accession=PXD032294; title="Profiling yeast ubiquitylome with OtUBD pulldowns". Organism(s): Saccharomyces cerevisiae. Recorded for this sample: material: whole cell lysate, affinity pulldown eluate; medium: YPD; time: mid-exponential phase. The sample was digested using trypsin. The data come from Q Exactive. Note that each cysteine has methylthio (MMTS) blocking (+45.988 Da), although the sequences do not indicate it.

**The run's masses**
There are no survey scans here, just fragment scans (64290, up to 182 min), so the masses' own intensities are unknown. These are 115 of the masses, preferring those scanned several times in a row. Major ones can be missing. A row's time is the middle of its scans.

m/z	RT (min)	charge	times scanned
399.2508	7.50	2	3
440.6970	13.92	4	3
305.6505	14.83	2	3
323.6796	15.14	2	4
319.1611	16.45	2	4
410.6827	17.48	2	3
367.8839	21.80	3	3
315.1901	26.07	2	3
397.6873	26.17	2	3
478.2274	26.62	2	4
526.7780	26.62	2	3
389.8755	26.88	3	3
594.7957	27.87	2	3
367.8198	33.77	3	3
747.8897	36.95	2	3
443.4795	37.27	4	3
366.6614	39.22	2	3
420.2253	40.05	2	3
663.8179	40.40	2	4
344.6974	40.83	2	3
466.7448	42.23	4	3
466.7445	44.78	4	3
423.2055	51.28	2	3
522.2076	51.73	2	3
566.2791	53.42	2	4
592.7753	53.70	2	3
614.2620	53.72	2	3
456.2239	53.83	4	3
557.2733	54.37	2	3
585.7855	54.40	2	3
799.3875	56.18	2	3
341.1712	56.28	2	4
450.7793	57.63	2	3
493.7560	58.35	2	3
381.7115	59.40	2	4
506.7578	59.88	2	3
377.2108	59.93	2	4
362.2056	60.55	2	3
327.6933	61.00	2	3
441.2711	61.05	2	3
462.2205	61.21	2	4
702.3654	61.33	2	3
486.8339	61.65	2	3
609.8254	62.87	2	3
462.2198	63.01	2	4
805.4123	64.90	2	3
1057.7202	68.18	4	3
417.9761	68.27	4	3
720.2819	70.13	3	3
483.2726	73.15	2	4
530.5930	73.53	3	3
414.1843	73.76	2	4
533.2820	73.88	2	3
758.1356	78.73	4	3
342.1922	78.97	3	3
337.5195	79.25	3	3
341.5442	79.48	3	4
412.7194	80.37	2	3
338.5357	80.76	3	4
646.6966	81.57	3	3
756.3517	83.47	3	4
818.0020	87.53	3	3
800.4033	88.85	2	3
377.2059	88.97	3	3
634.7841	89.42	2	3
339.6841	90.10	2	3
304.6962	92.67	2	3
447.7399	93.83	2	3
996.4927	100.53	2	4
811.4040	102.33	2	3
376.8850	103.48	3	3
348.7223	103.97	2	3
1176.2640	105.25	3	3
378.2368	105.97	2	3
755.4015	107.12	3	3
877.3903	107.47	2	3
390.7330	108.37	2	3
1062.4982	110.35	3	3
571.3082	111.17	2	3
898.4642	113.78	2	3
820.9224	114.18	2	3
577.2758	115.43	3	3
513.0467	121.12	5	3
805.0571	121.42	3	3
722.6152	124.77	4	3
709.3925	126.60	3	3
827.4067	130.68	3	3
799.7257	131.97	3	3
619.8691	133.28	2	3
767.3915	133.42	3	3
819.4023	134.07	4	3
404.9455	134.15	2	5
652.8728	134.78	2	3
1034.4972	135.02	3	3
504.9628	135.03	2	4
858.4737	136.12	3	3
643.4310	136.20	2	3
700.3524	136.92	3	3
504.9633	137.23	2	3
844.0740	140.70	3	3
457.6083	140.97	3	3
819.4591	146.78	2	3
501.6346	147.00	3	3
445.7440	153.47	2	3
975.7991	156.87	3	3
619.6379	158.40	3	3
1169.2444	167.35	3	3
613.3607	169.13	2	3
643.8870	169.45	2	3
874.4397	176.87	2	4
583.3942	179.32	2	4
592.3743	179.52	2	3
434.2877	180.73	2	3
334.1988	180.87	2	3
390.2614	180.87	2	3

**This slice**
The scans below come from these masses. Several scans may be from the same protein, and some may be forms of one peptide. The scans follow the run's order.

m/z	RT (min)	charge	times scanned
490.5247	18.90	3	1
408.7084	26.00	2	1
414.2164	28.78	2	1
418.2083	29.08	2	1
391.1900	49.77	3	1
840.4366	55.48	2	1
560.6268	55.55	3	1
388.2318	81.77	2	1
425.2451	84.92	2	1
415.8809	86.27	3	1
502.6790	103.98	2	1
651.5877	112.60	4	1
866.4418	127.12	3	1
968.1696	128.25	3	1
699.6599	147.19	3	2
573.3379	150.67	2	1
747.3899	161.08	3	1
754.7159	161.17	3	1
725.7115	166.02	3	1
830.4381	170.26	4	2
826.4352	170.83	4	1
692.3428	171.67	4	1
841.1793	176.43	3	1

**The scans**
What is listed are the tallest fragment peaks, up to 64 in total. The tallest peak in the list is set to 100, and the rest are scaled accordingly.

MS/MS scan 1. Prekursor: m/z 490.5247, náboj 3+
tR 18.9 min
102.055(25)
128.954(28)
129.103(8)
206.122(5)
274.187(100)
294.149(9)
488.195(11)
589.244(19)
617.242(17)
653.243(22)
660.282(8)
Peptide call: KDEDEEADEDM[Oxidation]K
Assignment confidence: probable
Explained peaks: 102.055 -> imm E, 129.103 -> y(1)-H2O, 294.149 -> y(2), 488.195 -> b(4), 589.244 -> a(5), 617.242 -> b(5), 653.243 -> y(5), 660.282 -> y(6)-CH4SO

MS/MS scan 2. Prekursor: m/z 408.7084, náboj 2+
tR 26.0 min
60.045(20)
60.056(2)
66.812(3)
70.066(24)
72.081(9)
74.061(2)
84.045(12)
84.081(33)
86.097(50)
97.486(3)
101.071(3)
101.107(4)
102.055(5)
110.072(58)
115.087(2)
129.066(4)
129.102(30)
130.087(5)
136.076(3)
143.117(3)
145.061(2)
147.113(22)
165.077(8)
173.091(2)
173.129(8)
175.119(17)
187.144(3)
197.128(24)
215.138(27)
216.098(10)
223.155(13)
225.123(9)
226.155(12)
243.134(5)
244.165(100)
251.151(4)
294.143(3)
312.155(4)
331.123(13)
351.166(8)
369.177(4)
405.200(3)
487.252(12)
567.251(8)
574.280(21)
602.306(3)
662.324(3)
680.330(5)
Peptide call: EISGADPK
Assignment confidence: likely
Close rivals: ELSGADPK [unlikely]
Mass alone cannot separate the I and L versions.
Explained peaks for the first candidate: 60.045 -> imm S, 70.066 -> imm P, 84.045 -> imm E-H2O, 84.081 -> imm K-NH3, 86.097 -> imm L/I, 101.071 -> GA-CO internal, 101.107 -> imm K, 102.055 -> a(1), 129.066 -> GA internal, 129.102 -> y(1)-H2O, 130.087 -> y(1)-NH3, 145.061 -> SG internal, 147.113 -> y(1), 215.138 -> a(2), 216.098 -> SGA internal, 225.123 -> b(2)-H2O, 226.155 -> y(2)-H2O, 243.134 -> b(2), 244.165 -> y(2), 312.155 -> b(3)-H2O, 331.123 -> SGAD internal, 369.177 -> b(4)-H2O, 487.252 -> y(5), 574.280 -> y(6)

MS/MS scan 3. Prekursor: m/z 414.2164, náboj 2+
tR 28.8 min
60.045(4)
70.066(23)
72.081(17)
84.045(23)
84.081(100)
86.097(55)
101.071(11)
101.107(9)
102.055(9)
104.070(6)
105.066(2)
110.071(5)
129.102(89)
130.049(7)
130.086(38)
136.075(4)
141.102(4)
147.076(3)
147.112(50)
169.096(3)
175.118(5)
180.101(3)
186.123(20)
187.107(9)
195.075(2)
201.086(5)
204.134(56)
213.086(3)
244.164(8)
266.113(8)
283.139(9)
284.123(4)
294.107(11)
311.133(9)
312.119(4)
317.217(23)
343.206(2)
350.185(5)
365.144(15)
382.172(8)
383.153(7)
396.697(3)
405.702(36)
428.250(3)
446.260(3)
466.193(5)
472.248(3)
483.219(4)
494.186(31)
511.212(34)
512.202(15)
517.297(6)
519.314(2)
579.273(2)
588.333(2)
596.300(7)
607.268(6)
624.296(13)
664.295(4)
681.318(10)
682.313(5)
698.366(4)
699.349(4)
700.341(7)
Peptide call: YFAELGK
Assignment confidence: confident
Explained peaks: 84.045 -> imm E-H2O, 84.081 -> imm K-NH3, 86.097 -> imm L/I, 101.107 -> imm K, 102.055 -> imm E, 129.102 -> y(1)-H2O, 130.086 -> y(1)-NH3, 136.075 -> imm Y, 147.112 -> y(1), 186.123 -> y(2)-H2O, 187.107 -> y(2)-NH3, 201.086 -> AE internal, 204.134 -> y(2), 283.139 -> a(2), 317.217 -> y(3), 382.172 -> b(3), 405.702 -> precursor-NH3^2, 428.250 -> y(4)-H2O, 446.260 -> y(4), 483.219 -> a(4), 511.212 -> b(4), 517.297 -> y(5), 624.296 -> b(5), 681.318 -> b(6)

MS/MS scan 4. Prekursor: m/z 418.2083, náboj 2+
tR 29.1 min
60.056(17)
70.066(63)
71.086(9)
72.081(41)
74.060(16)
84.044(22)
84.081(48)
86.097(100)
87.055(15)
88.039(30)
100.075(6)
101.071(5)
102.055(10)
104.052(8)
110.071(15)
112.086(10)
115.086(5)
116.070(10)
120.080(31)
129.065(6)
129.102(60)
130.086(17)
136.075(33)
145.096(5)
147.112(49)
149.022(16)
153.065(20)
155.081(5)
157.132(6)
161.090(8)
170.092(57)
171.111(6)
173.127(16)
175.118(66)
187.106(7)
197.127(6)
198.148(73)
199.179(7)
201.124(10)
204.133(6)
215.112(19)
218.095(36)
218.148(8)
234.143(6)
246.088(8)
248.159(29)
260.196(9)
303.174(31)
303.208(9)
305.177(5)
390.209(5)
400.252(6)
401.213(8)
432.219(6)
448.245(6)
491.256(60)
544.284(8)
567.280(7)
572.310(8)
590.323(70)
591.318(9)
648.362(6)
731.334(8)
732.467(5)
Peptide call: NMVTNTR
Assignment confidence: possible
Explained peaks: 72.081 -> imm V, 74.060 -> imm T, 87.055 -> a(1), 104.052 -> imm M, 112.086 -> imm R-NH3, 175.118 -> y(1), 218.095 -> a(2), 246.088 -> b(2), 390.209 -> y(3), 491.256 -> y(4), 572.310 -> y(5)-H2O, 590.323 -> y(5)

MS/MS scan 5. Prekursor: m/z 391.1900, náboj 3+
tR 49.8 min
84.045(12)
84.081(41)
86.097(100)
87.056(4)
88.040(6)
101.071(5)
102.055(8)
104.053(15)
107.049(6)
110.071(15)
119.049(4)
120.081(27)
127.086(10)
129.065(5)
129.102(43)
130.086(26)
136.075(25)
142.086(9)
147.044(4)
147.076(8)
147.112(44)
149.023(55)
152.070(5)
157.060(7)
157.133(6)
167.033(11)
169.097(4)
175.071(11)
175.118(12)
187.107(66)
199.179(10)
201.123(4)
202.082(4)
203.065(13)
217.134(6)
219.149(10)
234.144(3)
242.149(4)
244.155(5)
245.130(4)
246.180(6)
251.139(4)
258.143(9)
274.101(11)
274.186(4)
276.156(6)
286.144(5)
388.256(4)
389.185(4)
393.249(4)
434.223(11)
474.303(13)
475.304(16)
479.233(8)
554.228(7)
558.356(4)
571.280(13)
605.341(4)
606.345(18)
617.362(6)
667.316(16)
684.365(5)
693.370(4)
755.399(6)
Peptide call: DVSDAIHSAEK
Assignment confidence: confident
Explained peaks: 84.045 -> imm E-H2O, 84.081 -> imm K-NH3, 86.097 -> imm L/I, 88.040 -> a(1), 102.055 -> imm E, 110.071 -> imm H, 129.102 -> y(1)-H2O, 130.086 -> y(1)-NH3, 147.112 -> y(1), 187.107 -> a(2), 258.143 -> y(2)-H2O, 274.101 -> SDA internal, 276.156 -> y(2), 286.144 -> y(5)^2, 434.223 -> y(4), 479.233 -> y(9)^2, 571.280 -> y(5), 684.365 -> y(6), 755.399 -> y(7)

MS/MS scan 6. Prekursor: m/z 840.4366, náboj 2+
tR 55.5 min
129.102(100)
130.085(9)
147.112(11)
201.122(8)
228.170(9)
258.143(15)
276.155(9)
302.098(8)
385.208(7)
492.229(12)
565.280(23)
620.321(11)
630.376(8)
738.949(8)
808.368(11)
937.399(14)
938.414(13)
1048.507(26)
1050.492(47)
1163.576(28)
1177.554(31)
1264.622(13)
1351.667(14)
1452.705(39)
Peptide call: KVTSTLLEQDTSTEK
Assignment confidence: confident
Explained peaks: 129.102 -> y(1)-H2O, 130.085 -> y(1)-NH3, 147.112 -> y(1), 201.122 -> VT internal, 228.170 -> b(2), 258.143 -> y(2)-H2O, 276.155 -> y(2), 565.280 -> y(5), 630.376 -> b(6), 808.368 -> y(7), 937.399 -> y(8), 1050.492 -> y(9), 1163.576 -> y(10), 1264.622 -> y(11), 1351.667 -> y(12), 1452.705 -> y(13)

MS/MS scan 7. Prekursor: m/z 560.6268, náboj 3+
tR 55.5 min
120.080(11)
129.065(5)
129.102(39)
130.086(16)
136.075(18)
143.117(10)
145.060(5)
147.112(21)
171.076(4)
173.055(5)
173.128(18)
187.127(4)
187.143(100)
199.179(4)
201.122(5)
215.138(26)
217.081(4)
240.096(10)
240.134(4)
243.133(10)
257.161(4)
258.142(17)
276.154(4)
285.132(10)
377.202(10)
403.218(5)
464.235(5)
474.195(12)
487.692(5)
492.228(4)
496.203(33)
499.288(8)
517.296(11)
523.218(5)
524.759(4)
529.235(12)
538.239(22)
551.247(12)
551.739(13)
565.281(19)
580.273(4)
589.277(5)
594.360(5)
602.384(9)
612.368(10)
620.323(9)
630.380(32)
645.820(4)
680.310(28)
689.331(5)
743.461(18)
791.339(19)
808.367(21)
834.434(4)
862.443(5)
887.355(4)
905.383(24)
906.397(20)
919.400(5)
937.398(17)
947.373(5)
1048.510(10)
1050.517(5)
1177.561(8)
Same neutral mass as scan 6, at another charge and at about the same time. Shared peaks include that scan's b(6), y(1), y(2), y(5) and y(7).
Peptide call: KVTSTLLEQDTSTEK
Assignment confidence: confident
Explained peaks: 129.102 -> y(1)-H2O, 130.086 -> y(1)-NH3, 147.112 -> y(1), 258.142 -> y(2)-H2O, 276.154 -> y(2), 377.202 -> y(3), 403.218 -> TSTL internal, 464.235 -> y(4), 499.288 -> b(5)-H2O, 517.296 -> b(5), 565.281 -> y(5), 602.384 -> a(6), 612.368 -> b(6)-H2O, 630.380 -> b(6), 680.310 -> y(6), 743.461 -> b(7), 791.339 -> y(7)-NH3, 808.367 -> y(7), 919.400 -> y(8)-H2O

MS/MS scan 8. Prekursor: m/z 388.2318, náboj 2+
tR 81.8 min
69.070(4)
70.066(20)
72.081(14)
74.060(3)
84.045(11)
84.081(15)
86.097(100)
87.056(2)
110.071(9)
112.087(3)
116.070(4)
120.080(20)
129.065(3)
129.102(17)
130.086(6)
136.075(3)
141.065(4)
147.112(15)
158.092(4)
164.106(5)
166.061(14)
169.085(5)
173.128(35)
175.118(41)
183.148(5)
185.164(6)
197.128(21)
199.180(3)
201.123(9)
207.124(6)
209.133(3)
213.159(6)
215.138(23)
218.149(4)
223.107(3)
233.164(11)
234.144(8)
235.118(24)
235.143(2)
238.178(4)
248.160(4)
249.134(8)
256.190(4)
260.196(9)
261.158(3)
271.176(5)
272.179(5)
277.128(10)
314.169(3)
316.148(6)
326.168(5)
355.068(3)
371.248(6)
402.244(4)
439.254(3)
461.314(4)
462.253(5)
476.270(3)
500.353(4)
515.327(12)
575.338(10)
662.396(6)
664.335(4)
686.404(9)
Peptide call: SLISDLK
Assignment confidence: likely
Close rivals: ISIDSIK [unlikely]; TVVESLK [unlikely]
More than one peptide fits the precursor and some of the fragments.
Explained peaks for the first candidate: 84.081 -> imm K-NH3, 86.097 -> imm L/I, 129.102 -> y(1)-H2O, 130.086 -> y(1)-NH3, 147.112 -> y(1), 173.128 -> a(2), 201.123 -> b(2), 260.196 -> y(2), 316.148 -> ISD internal, 462.253 -> y(4), 575.338 -> y(5)

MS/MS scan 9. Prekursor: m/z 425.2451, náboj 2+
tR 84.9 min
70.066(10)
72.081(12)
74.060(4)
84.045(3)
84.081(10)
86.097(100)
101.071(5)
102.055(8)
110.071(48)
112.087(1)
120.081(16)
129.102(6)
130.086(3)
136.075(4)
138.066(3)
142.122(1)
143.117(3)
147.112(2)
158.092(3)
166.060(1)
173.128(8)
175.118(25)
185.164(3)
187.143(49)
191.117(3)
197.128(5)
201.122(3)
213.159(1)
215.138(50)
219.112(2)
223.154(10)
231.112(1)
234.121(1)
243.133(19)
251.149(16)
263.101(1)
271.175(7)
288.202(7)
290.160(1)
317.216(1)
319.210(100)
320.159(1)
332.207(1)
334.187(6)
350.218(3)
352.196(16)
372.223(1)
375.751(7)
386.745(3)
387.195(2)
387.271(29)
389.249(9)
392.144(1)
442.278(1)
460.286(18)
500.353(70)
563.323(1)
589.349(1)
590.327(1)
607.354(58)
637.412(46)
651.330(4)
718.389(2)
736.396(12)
Peptide call: LEFATIR
Assignment confidence: confident
Explained peaks: 74.060 -> imm T, 84.045 -> imm E-H2O, 86.097 -> imm L/I, 102.055 -> imm E, 112.087 -> imm R-NH3, 120.081 -> imm F, 158.092 -> y(1)-NH3, 175.118 -> y(1), 215.138 -> a(2), 243.133 -> b(2), 271.175 -> y(2)-NH3, 288.202 -> y(2), 320.159 -> FAT internal, 372.223 -> y(3)-NH3, 389.249 -> y(3), 442.278 -> y(4)-H2O, 460.286 -> y(4), 589.349 -> y(5)-H2O, 590.327 -> y(5)-NH3, 607.354 -> y(5), 718.389 -> y(6)-H2O, 736.396 -> y(6)

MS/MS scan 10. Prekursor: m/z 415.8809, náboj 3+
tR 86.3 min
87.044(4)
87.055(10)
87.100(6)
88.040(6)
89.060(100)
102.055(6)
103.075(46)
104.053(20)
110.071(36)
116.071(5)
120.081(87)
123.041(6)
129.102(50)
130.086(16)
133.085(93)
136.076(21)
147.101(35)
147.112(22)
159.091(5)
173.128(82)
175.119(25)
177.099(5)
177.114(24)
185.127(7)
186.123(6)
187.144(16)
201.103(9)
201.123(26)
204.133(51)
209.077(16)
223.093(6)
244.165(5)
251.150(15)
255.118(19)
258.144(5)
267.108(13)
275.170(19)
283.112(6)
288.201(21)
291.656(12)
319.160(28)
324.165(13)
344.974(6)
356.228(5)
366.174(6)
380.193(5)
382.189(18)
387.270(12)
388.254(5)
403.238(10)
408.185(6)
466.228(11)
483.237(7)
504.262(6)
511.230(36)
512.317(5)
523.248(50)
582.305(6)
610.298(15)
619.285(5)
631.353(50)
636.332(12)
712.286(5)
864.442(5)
Peptide call: MIHEVLGFDGK
Assignment confidence: confident
Explained peaks: 88.040 -> imm D, 102.055 -> imm E, 104.053 -> imm M, 110.071 -> imm H, 120.081 -> imm F, 129.102 -> y(1)-H2O, 130.086 -> y(1)-NH3, 147.112 -> y(1), 186.123 -> y(2)-H2O, 204.133 -> y(2), 319.160 -> y(3), 366.174 -> HEV internal, 380.193 -> IHE internal, 382.189 -> b(3), 466.228 -> y(4), 483.237 -> a(4), 511.230 -> b(4), 523.248 -> y(5), 582.305 -> a(5), 610.298 -> b(5), 636.332 -> y(6), 864.442 -> y(8)

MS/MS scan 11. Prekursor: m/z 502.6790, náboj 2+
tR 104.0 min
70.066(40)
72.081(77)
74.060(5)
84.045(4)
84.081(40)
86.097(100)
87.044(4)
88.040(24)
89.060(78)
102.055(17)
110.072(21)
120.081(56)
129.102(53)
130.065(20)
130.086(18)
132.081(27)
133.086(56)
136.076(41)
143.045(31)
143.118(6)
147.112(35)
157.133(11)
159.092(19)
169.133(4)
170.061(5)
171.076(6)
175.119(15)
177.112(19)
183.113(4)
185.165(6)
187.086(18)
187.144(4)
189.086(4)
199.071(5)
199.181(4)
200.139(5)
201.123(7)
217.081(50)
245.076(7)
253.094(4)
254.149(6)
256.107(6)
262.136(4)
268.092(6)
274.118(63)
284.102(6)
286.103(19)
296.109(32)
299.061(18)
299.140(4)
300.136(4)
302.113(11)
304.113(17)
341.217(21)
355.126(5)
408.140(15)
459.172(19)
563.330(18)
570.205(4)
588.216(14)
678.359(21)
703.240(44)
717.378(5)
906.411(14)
Peptide call: DWDEYCK
Assignment confidence: confident
Explained peaks: 84.045 -> imm E-H2O, 84.081 -> imm K-NH3, 88.040 -> a(1), 102.055 -> imm E, 129.102 -> y(1)-H2O, 130.086 -> y(1)-NH3, 136.076 -> imm Y, 147.112 -> y(1), 159.092 -> imm W, 274.118 -> a(2), 284.102 -> b(2)-H2O, 296.109 -> y(2), 302.113 -> b(2), 408.140 -> DEY internal, 459.172 -> y(3), 570.205 -> y(4)-H2O, 588.216 -> y(4), 703.240 -> y(5)

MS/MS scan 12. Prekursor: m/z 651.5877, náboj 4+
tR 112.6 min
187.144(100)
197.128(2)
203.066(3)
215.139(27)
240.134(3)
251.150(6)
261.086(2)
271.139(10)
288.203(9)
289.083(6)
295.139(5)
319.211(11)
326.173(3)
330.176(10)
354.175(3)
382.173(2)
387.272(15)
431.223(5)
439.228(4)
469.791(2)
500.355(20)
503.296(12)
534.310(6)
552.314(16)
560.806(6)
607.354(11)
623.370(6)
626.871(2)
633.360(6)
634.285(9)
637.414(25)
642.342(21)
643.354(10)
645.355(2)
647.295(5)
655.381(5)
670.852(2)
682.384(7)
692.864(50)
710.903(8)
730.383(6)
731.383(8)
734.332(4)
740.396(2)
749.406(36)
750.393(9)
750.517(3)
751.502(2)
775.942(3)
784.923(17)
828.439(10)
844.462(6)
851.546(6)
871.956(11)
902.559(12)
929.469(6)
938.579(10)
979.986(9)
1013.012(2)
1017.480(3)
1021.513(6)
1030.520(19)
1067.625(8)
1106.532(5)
Peptide call: TLSK[GG]TTDSSALTYDRLEFATIR
Assignment confidence: probable
Explained peaks: 187.144 -> a(2), 197.128 -> b(2)-H2O, 203.066 -> DS internal, 215.139 -> b(2), 288.203 -> y(2), 330.176 -> SK[GG] internal, 431.223 -> b(7)^2, 503.296 -> y(8)^2, 560.806 -> y(9)^2, 607.354 -> y(5), 642.342 -> y(10)^2, 645.355 -> b(5), 692.864 -> y(11)^2, 740.396 -> y(12)-H2O^2, 749.406 -> y(12)^2, 784.923 -> y(13)^2, 828.439 -> y(14)^2, 871.956 -> y(15)^2, 929.469 -> y(16)^2, 979.986 -> y(17)^2, 1017.480 -> b(9)-H2O, 1021.513 -> y(18)-H2O^2, 1030.520 -> y(18)^2, 1106.532 -> b(10)

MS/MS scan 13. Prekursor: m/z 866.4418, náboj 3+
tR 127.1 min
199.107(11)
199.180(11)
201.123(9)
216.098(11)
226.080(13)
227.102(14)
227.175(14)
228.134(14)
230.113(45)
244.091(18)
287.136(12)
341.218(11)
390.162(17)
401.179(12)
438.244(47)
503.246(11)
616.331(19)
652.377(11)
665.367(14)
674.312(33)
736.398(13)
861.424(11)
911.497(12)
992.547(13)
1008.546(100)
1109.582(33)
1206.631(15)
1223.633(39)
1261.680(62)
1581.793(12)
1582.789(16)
Peptide call: TQGNPEYLIMNINTPSTATIGPHK
Assignment confidence: probable
Explained peaks: 199.107 -> TP internal, 199.180 -> LI-CO internal, 216.098 -> NT internal, 227.102 -> PE internal, 227.175 -> LI internal, 228.134 -> NI internal, 230.113 -> b(2), 287.136 -> b(3), 390.162 -> PEY internal, 401.179 -> b(4), 438.244 -> y(4), 503.246 -> PEYL internal, 616.331 -> PEYLI internal, 652.377 -> y(6), 911.497 -> y(9), 1008.546 -> y(10), 1109.582 -> y(11), 1206.631 -> y(12)-NH3, 1223.633 -> y(12), 1581.793 -> y(15), 1582.789 -> y(15) iso1

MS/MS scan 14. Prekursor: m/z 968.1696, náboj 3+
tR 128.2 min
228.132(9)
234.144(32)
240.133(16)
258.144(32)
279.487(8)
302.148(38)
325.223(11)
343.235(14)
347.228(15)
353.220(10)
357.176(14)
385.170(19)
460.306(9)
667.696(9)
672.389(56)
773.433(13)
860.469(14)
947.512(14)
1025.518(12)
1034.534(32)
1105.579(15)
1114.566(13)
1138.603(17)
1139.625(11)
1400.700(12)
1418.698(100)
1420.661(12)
Peptide call: LGSLPASAGSTTLINTPSEASSSTPDLLSK
Assignment confidence: probable
Explained peaks: 228.132 -> IN internal, 234.144 -> y(2), 240.133 -> b(3)-H2O, 258.144 -> b(3), 347.228 -> y(3), 353.220 -> b(4)-H2O, 385.170 -> PSEA internal, 460.306 -> y(4), 672.389 -> y(6), 773.433 -> y(7), 860.469 -> y(8), 947.512 -> y(9), 1025.518 -> b(12)-H2O, 1034.534 -> y(10), 1105.579 -> y(11), 1138.603 -> b(13)-H2O, 1400.700 -> y(14)-H2O, 1418.698 -> y(14)

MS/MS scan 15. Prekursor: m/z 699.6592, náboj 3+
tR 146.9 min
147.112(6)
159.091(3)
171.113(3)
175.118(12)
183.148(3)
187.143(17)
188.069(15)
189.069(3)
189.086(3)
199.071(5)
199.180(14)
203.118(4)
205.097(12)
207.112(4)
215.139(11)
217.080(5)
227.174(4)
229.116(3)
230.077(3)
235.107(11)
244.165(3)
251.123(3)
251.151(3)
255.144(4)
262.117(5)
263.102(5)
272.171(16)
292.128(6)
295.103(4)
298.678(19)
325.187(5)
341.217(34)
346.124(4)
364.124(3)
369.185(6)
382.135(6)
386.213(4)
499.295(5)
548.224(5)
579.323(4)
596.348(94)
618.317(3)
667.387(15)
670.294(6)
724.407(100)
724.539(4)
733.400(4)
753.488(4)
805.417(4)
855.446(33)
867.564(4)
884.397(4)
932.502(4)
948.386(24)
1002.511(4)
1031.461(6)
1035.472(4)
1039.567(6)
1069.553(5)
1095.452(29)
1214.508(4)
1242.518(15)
Peptide call: M[Oxidation]TGNHLYDFFMGAPLNPR
Assignment confidence: confident
Explained peaks: 175.118 -> y(1), 189.069 -> MG internal, 235.107 -> DF-CO internal, 251.151 -> HL internal, 255.144 -> y(2)-NH3, 263.102 -> DF internal, 272.171 -> y(2), 298.678 -> y(5)^2, 325.187 -> PLN internal, 369.185 -> y(3)-NH3, 386.213 -> y(3), 499.295 -> y(4), 579.323 -> y(5)-NH3, 596.348 -> y(5), 667.387 -> y(6), 670.294 -> b(6), 724.407 -> y(7), 855.446 -> y(8), 948.386 -> b(8), 1002.511 -> y(9), 1031.461 -> b(9)-CH4SO, 1095.452 -> b(9), 1242.518 -> b(10)

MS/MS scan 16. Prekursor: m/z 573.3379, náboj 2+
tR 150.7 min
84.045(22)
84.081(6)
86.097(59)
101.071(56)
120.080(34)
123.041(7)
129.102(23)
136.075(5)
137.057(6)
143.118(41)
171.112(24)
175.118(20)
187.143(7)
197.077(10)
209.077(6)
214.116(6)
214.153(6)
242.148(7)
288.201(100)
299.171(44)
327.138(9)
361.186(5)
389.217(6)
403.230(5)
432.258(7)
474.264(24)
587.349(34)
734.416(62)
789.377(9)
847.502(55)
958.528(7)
Peptide call: GLQLFIADLR
Assignment confidence: confident
Explained peaks: 84.045 -> imm Q-NH3, 86.097 -> imm L/I, 101.071 -> imm Q, 120.080 -> imm F, 143.118 -> a(2), 171.112 -> b(2), 175.118 -> y(1), 214.153 -> LQ-CO internal, 242.148 -> LQ internal, 288.201 -> y(2), 299.171 -> b(3), 389.217 -> QLF internal, 403.230 -> y(3), 474.264 -> y(4), 587.349 -> y(5), 734.416 -> y(6), 847.502 -> y(7), 958.528 -> y(8)-NH3

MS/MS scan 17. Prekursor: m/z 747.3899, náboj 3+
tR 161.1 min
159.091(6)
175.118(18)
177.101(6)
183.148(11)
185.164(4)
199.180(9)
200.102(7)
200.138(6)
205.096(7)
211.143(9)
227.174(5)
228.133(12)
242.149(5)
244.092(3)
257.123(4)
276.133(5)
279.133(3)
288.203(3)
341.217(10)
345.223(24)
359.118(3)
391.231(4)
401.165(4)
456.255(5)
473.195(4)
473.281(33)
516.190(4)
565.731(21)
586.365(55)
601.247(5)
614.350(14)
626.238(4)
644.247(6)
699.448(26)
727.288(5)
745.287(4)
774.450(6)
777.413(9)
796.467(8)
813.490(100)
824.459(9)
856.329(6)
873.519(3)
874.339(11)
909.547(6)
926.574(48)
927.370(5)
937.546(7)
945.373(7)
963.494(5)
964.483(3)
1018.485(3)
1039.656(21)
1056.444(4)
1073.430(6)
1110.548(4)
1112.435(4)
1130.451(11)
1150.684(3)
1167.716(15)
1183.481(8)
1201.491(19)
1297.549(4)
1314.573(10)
Peptide call: VGEDDQTEAQGALINLIQGLR
Assignment confidence: confident
Explained peaks: 175.118 -> y(1), 199.180 -> LI-CO internal, 200.102 -> AQ internal, 200.138 -> IN-CO internal, 227.174 -> LI internal, 228.133 -> IN internal, 242.149 -> IQ internal, 244.092 -> DQ internal, 257.123 -> AQG internal, 288.203 -> y(2), 341.217 -> LIN internal, 345.223 -> y(3), 359.118 -> DDQ internal, 401.165 -> b(4), 456.255 -> y(4)-NH3, 473.281 -> y(4), 516.190 -> b(5), 586.365 -> y(5), 626.238 -> b(6)-H2O, 644.247 -> b(6), 699.448 -> y(6), 727.288 -> b(7)-H2O, 796.467 -> y(7)-NH3, 813.490 -> y(7), 856.329 -> b(8)-H2O, 874.339 -> b(8), 909.547 -> y(8)-NH3, 926.574 -> y(8), 927.370 -> b(9)-H2O, 945.373 -> b(9), 1039.656 -> y(9), 1073.430 -> b(10), 1112.435 -> b(11)-H2O, 1130.451 -> b(11), 1150.684 -> y(11)-NH3, 1167.716 -> y(11), 1183.481 -> b(12)-H2O, 1201.491 -> b(12), 1297.549 -> b(13)-NH3, 1314.573 -> b(13)

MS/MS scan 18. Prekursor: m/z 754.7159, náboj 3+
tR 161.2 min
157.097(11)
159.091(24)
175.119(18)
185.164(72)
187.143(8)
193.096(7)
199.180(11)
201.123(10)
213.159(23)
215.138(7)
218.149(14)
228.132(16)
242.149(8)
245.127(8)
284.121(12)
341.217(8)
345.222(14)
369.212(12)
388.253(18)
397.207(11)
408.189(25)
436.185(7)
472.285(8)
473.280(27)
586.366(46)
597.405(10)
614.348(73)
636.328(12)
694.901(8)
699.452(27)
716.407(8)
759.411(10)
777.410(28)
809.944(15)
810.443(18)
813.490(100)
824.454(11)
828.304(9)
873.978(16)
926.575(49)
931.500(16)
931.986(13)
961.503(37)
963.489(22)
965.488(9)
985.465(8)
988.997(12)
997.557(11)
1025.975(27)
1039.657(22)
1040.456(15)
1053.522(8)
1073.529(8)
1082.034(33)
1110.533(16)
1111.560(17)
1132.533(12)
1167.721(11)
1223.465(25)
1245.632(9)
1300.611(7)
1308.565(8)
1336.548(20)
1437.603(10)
Against scan 17, the neutral mass is about 21.98 Da heavier. The peaks in common include that scan's y(3), y(4), y(5), y(6), y(7), y(8), y(9) and y(11). Moved by the same mass: that scan's b(12) to 1223.465, b(13) to 1336.548.
Peptide call: VGEDDQTEAQGALINLIQGLR and a sodium ion in place of a proton (+21.982 Da), position not fixed by the fragments
Assignment confidence: probable
Explained peaks: 157.097 -> b(2), 175.119 -> y(1), 228.132 -> IN internal, 242.149 -> IQ internal, 341.217 -> LIN internal, 345.222 -> y(3), 473.280 -> y(4), 586.366 -> y(5), 699.452 -> y(6), 759.411 -> y(14)^2, 809.944 -> y(15)^2, 810.443 -> y(15)^2 iso1, 813.490 -> y(7), 873.978 -> y(16)^2, 926.575 -> y(8), 931.500 -> y(17)^2, 988.997 -> y(18)^2, 1039.657 -> y(9), 1053.522 -> y(19)^2, 1073.529 -> y(20)-NH3^2, 1082.034 -> y(20)^2, 1167.721 -> y(11), 1223.465 -> b(12), 1308.565 -> a(13), 1336.548 -> b(13)

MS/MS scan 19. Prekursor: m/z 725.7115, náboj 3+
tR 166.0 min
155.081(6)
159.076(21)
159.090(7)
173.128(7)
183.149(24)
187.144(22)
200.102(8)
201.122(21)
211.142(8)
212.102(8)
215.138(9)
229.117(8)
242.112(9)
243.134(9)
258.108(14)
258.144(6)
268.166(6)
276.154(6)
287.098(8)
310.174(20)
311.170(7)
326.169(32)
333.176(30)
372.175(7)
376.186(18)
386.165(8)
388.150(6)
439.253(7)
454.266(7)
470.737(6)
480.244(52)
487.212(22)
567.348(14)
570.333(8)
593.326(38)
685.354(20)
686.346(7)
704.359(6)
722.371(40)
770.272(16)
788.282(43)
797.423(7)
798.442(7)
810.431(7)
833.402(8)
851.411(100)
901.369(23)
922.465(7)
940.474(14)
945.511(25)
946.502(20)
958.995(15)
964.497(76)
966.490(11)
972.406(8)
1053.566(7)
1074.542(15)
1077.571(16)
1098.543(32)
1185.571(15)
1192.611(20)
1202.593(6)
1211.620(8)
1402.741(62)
Peptide call: ASTGDNVKPIDILEEIFGEK
Assignment confidence: confident
Explained peaks: 159.076 -> b(2), 183.149 -> PI-CO internal, 201.122 -> ID-CO internal, 211.142 -> PI internal, 215.138 -> LE-CO internal, 229.117 -> ID internal, 242.112 -> b(3)-H2O, 243.134 -> LE internal, 258.144 -> y(2)-H2O, 276.154 -> y(2), 287.098 -> GDN internal, 326.169 -> PID internal, 333.176 -> y(3), 372.175 -> LEE internal, 386.165 -> GDNV internal, 439.253 -> PIDI internal, 454.266 -> KPID internal, 480.244 -> y(4), 593.326 -> y(5), 704.359 -> y(6)-H2O, 722.371 -> y(6), 833.402 -> y(7)-H2O, 851.411 -> y(7), 964.497 -> y(8), 966.490 -> b(10)-NH3, 1077.571 -> y(9), 1098.543 -> b(11), 1192.611 -> y(10), 1211.620 -> b(12), 1402.741 -> y(12)

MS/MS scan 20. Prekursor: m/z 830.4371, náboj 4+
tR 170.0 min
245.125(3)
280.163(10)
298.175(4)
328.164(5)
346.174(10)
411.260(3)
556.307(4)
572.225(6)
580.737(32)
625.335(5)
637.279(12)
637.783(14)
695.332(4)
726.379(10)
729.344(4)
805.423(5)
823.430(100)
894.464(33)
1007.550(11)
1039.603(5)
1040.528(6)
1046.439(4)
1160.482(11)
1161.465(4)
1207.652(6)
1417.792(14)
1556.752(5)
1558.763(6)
Peptide call: IM[Oxidation]GHYENANNLLAVPTFPLSLLAPPTSFFK
Assignment confidence: probable
Explained peaks: 245.125 -> FP internal, 280.163 -> VPT-H2O internal, 298.175 -> VPT internal, 328.164 -> PTF-H2O internal, 346.174 -> PTF internal, 411.260 -> PLSL internal, 556.307 -> PTFPL internal, 572.225 -> b(10)-NH3^2, 580.737 -> b(10)^2, 637.279 -> b(11)^2, 637.783 -> b(11)^2 iso1, 726.379 -> y(6), 729.344 -> b(13)^2, 805.423 -> y(7)-H2O, 823.430 -> y(7), 894.464 -> y(8), 1007.550 -> y(9), 1046.439 -> b(9), 1160.482 -> b(10), 1207.652 -> y(11), 1417.792 -> y(13), 1556.752 -> b(14)

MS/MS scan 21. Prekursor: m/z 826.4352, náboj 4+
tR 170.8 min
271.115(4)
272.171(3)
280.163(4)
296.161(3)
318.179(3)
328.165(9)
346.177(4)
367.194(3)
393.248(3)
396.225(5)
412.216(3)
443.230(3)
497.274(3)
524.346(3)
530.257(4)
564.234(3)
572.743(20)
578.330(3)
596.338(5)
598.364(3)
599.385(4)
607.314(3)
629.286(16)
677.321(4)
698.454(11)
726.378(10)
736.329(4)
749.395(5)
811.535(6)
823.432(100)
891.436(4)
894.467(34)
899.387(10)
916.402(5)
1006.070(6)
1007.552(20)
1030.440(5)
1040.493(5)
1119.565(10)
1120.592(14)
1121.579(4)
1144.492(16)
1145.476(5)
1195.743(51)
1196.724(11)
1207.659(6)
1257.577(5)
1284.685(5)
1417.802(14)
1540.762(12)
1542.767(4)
Against scan 20, the neutral mass is about 16.01 Da lighter. The peaks in common include that scan's y(6), y(7), y(8), y(9), y(11) and y(13). Moved by the same mass, divided by the ion's charge: scan 20's b(9) to 1030.440, b(10) to 1144.492, b(10)^2 to 572.743, b(11)^2 to 629.286, b(14) to 1540.762.
Peptide call: IMGHYENANNLLAVPTFPLSLLAPPTSFFK
Assignment confidence: probable
Explained peaks: 296.161 -> PPT internal, 328.165 -> PTF-H2O internal, 346.177 -> PTF internal, 367.194 -> APPT internal, 412.216 -> y(7)^2, 443.230 -> PTFP internal, 524.346 -> PLSLL internal, 530.257 -> PPTSF internal, 564.234 -> b(10)-NH3^2, 572.743 -> b(10)^2, 629.286 -> b(11)^2, 677.321 -> b(12)-NH3^2, 726.378 -> y(6), 823.432 -> y(7), 894.467 -> y(8), 916.402 -> b(8), 1007.552 -> y(9), 1030.440 -> b(9), 1144.492 -> b(10), 1207.659 -> y(11), 1257.577 -> b(11), 1417.802 -> y(13), 1540.762 -> b(14)
Likely interfering peptide: APNITVPDYSIIPTSVLVTLLPR, 3+, precursor 827.14. Ions: 272.171 -> y(2), 396.225 -> b(4), 596.338 -> b(6), 599.385 -> y(5), 698.454 -> y(6), 811.535 -> y(7), 1195.743 -> y(11), 1284.685 -> b(12)

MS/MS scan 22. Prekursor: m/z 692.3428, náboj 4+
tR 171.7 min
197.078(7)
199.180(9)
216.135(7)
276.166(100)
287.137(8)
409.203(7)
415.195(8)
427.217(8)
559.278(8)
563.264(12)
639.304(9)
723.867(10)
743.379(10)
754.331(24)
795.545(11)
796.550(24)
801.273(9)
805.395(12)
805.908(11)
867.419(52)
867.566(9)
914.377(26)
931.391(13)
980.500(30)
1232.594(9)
Peptide call: QDEDSKDLIIYTIDHLIDTFDTR
Assignment confidence: probable
Explained peaks: 216.135 -> SK internal, 276.166 -> y(2), 559.278 -> y(9)^2, 639.304 -> y(5), 723.867 -> y(12)^2, 754.331 -> y(6), 805.395 -> y(13)^2, 867.419 -> y(7), 914.377 -> b(8)-NH3, 931.391 -> b(8), 980.500 -> y(8), 1232.594 -> y(10)

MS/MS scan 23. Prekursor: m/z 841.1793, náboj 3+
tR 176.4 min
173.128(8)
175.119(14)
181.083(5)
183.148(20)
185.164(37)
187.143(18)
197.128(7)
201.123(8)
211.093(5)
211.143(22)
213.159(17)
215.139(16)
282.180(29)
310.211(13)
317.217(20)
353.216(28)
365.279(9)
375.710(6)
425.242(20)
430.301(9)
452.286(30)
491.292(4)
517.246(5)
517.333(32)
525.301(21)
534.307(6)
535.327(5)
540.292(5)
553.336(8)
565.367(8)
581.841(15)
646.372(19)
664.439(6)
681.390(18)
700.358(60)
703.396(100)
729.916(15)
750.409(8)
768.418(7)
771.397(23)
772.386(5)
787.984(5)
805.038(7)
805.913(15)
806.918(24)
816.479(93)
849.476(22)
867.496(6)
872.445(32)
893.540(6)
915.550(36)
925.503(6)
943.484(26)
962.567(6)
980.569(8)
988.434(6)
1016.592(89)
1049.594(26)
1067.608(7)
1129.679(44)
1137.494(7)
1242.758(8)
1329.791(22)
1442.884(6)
Peptide call: VIPIAAVTGASVLSLITVIGESLGLK
Assignment confidence: confident
Explained peaks: 173.128 -> VT-CO internal, 183.148 -> IP-CO internal, 185.164 -> a(2), 187.143 -> IT-CO internal, 197.128 -> IT-H2O internal, 201.123 -> VT internal, 211.143 -> IP internal, 213.159 -> b(2), 215.139 -> IT internal, 282.180 -> PIA internal, 310.211 -> b(3), 317.217 -> y(3), 353.216 -> PIAA internal, 430.301 -> y(4), 452.286 -> PIAAV internal, 517.333 -> y(5), 553.336 -> PIAAVT internal, 565.367 -> b(6), 646.372 -> y(6), 664.439 -> b(7), 703.396 -> y(7), 816.479 -> y(8), 893.540 -> b(10), 915.550 -> y(9), 962.567 -> b(11)-H2O, 980.569 -> b(11), 1016.592 -> y(10), 1129.679 -> y(11), 1242.758 -> y(12), 1329.791 -> y(13), 1442.884 -> y(14)

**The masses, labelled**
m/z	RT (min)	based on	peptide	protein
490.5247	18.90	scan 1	KDEDEEADEDM[Oxidation]K	PRE9
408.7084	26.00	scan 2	EISGADPK (I or L uncertain)	GRX3
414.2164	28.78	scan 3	YFAELGK	GCS1
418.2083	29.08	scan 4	NMVTNTR (only a guess)	UGO1, if the peptide is right
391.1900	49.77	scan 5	DVSDAIHSAEK	RGD1
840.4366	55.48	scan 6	KVTSTLLEQDTSTEK	PRE9
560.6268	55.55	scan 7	KVTSTLLEQDTSTEK	PRE9
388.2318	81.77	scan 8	SLISDLK (uncertain)	APL4, if the peptide is right
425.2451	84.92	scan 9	LEFATIR	PRE9
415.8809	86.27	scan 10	MIHEVLGFDGK	RGD1
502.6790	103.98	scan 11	DWDEYCK	ERG4
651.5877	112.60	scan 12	TLSK[GG]TTDSSALTYDRLEFATIR	PRE9
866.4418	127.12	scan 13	TQGNPEYLIMNINTPSTATIGPHK	APL3
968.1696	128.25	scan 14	LGSLPASAGSTTLINTPSEASSSTPDLLSK	APL3
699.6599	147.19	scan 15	M[Oxidation]TGNHLYDFFMGAPLNPR	ERG4
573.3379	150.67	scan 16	GLQLFIADLR	APL3
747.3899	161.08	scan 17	VGEDDQTEAQGALINLIQGLR	SSH1
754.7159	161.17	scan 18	VGEDDQTEAQGALINLIQGLR with a sodium ion in place of a proton (+21.982 Da) (unlocalised)	SSH1
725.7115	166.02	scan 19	ASTGDNVKPIDILEEIFGEK	APL4
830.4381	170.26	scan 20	IM[Oxidation]GHYENANNLLAVPTFPLSLLAPPTSFFK	SSH1
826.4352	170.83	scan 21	IMGHYENANNLLAVPTFPLSLLAPPTSFFK	SSH1
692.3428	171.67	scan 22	QDEDSKDLIIYTIDHLIDTFDTR	APL4
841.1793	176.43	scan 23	VIPIAAVTGASVLSLITVIGESLGLK	SSH1

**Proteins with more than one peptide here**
- Scans 1, 6, 7, 9 and 12: 4 peptides of Proteasome subunit alpha type-3 (PRE9, P23638). These scans cover residues 51-65, 196-217 and 247-258 of its 258 residues.
- Scans 5 and 10: 2 peptides of RHO GTPase-activating protein RGD1 (RGD1, P38339). These scans cover residues 101-111 and 154-164 of its 666 residues.
- Scans 11 and 15: 2 peptides of Delta(24(24(1)))-sterol reductase ERG4 (ERG4, P25340). These scans cover residues 204-221 and 456-462 of its 473 residues.
- Scans 13, 14 and 16: 3 peptides of AP-2 complex subunit alpha (APL3, P38065). These scans cover residues 21-30, 678-707 and 821-844 of its 1025 residues.
- Scans 17, 18, 20, 21 and 23: 3 peptides of Sec sixty-one protein homolog (SSH1, P38353). These scans cover residues 205-225, 329-358 and 422-447 of its 490 residues.
- Scans 19 and 22: 2 peptides of AP-1 complex subunit gamma-1 (APL4, Q12028). These scans cover residues 422-444 and 671-690 of its 832 residues. Scan 8 may belong here too.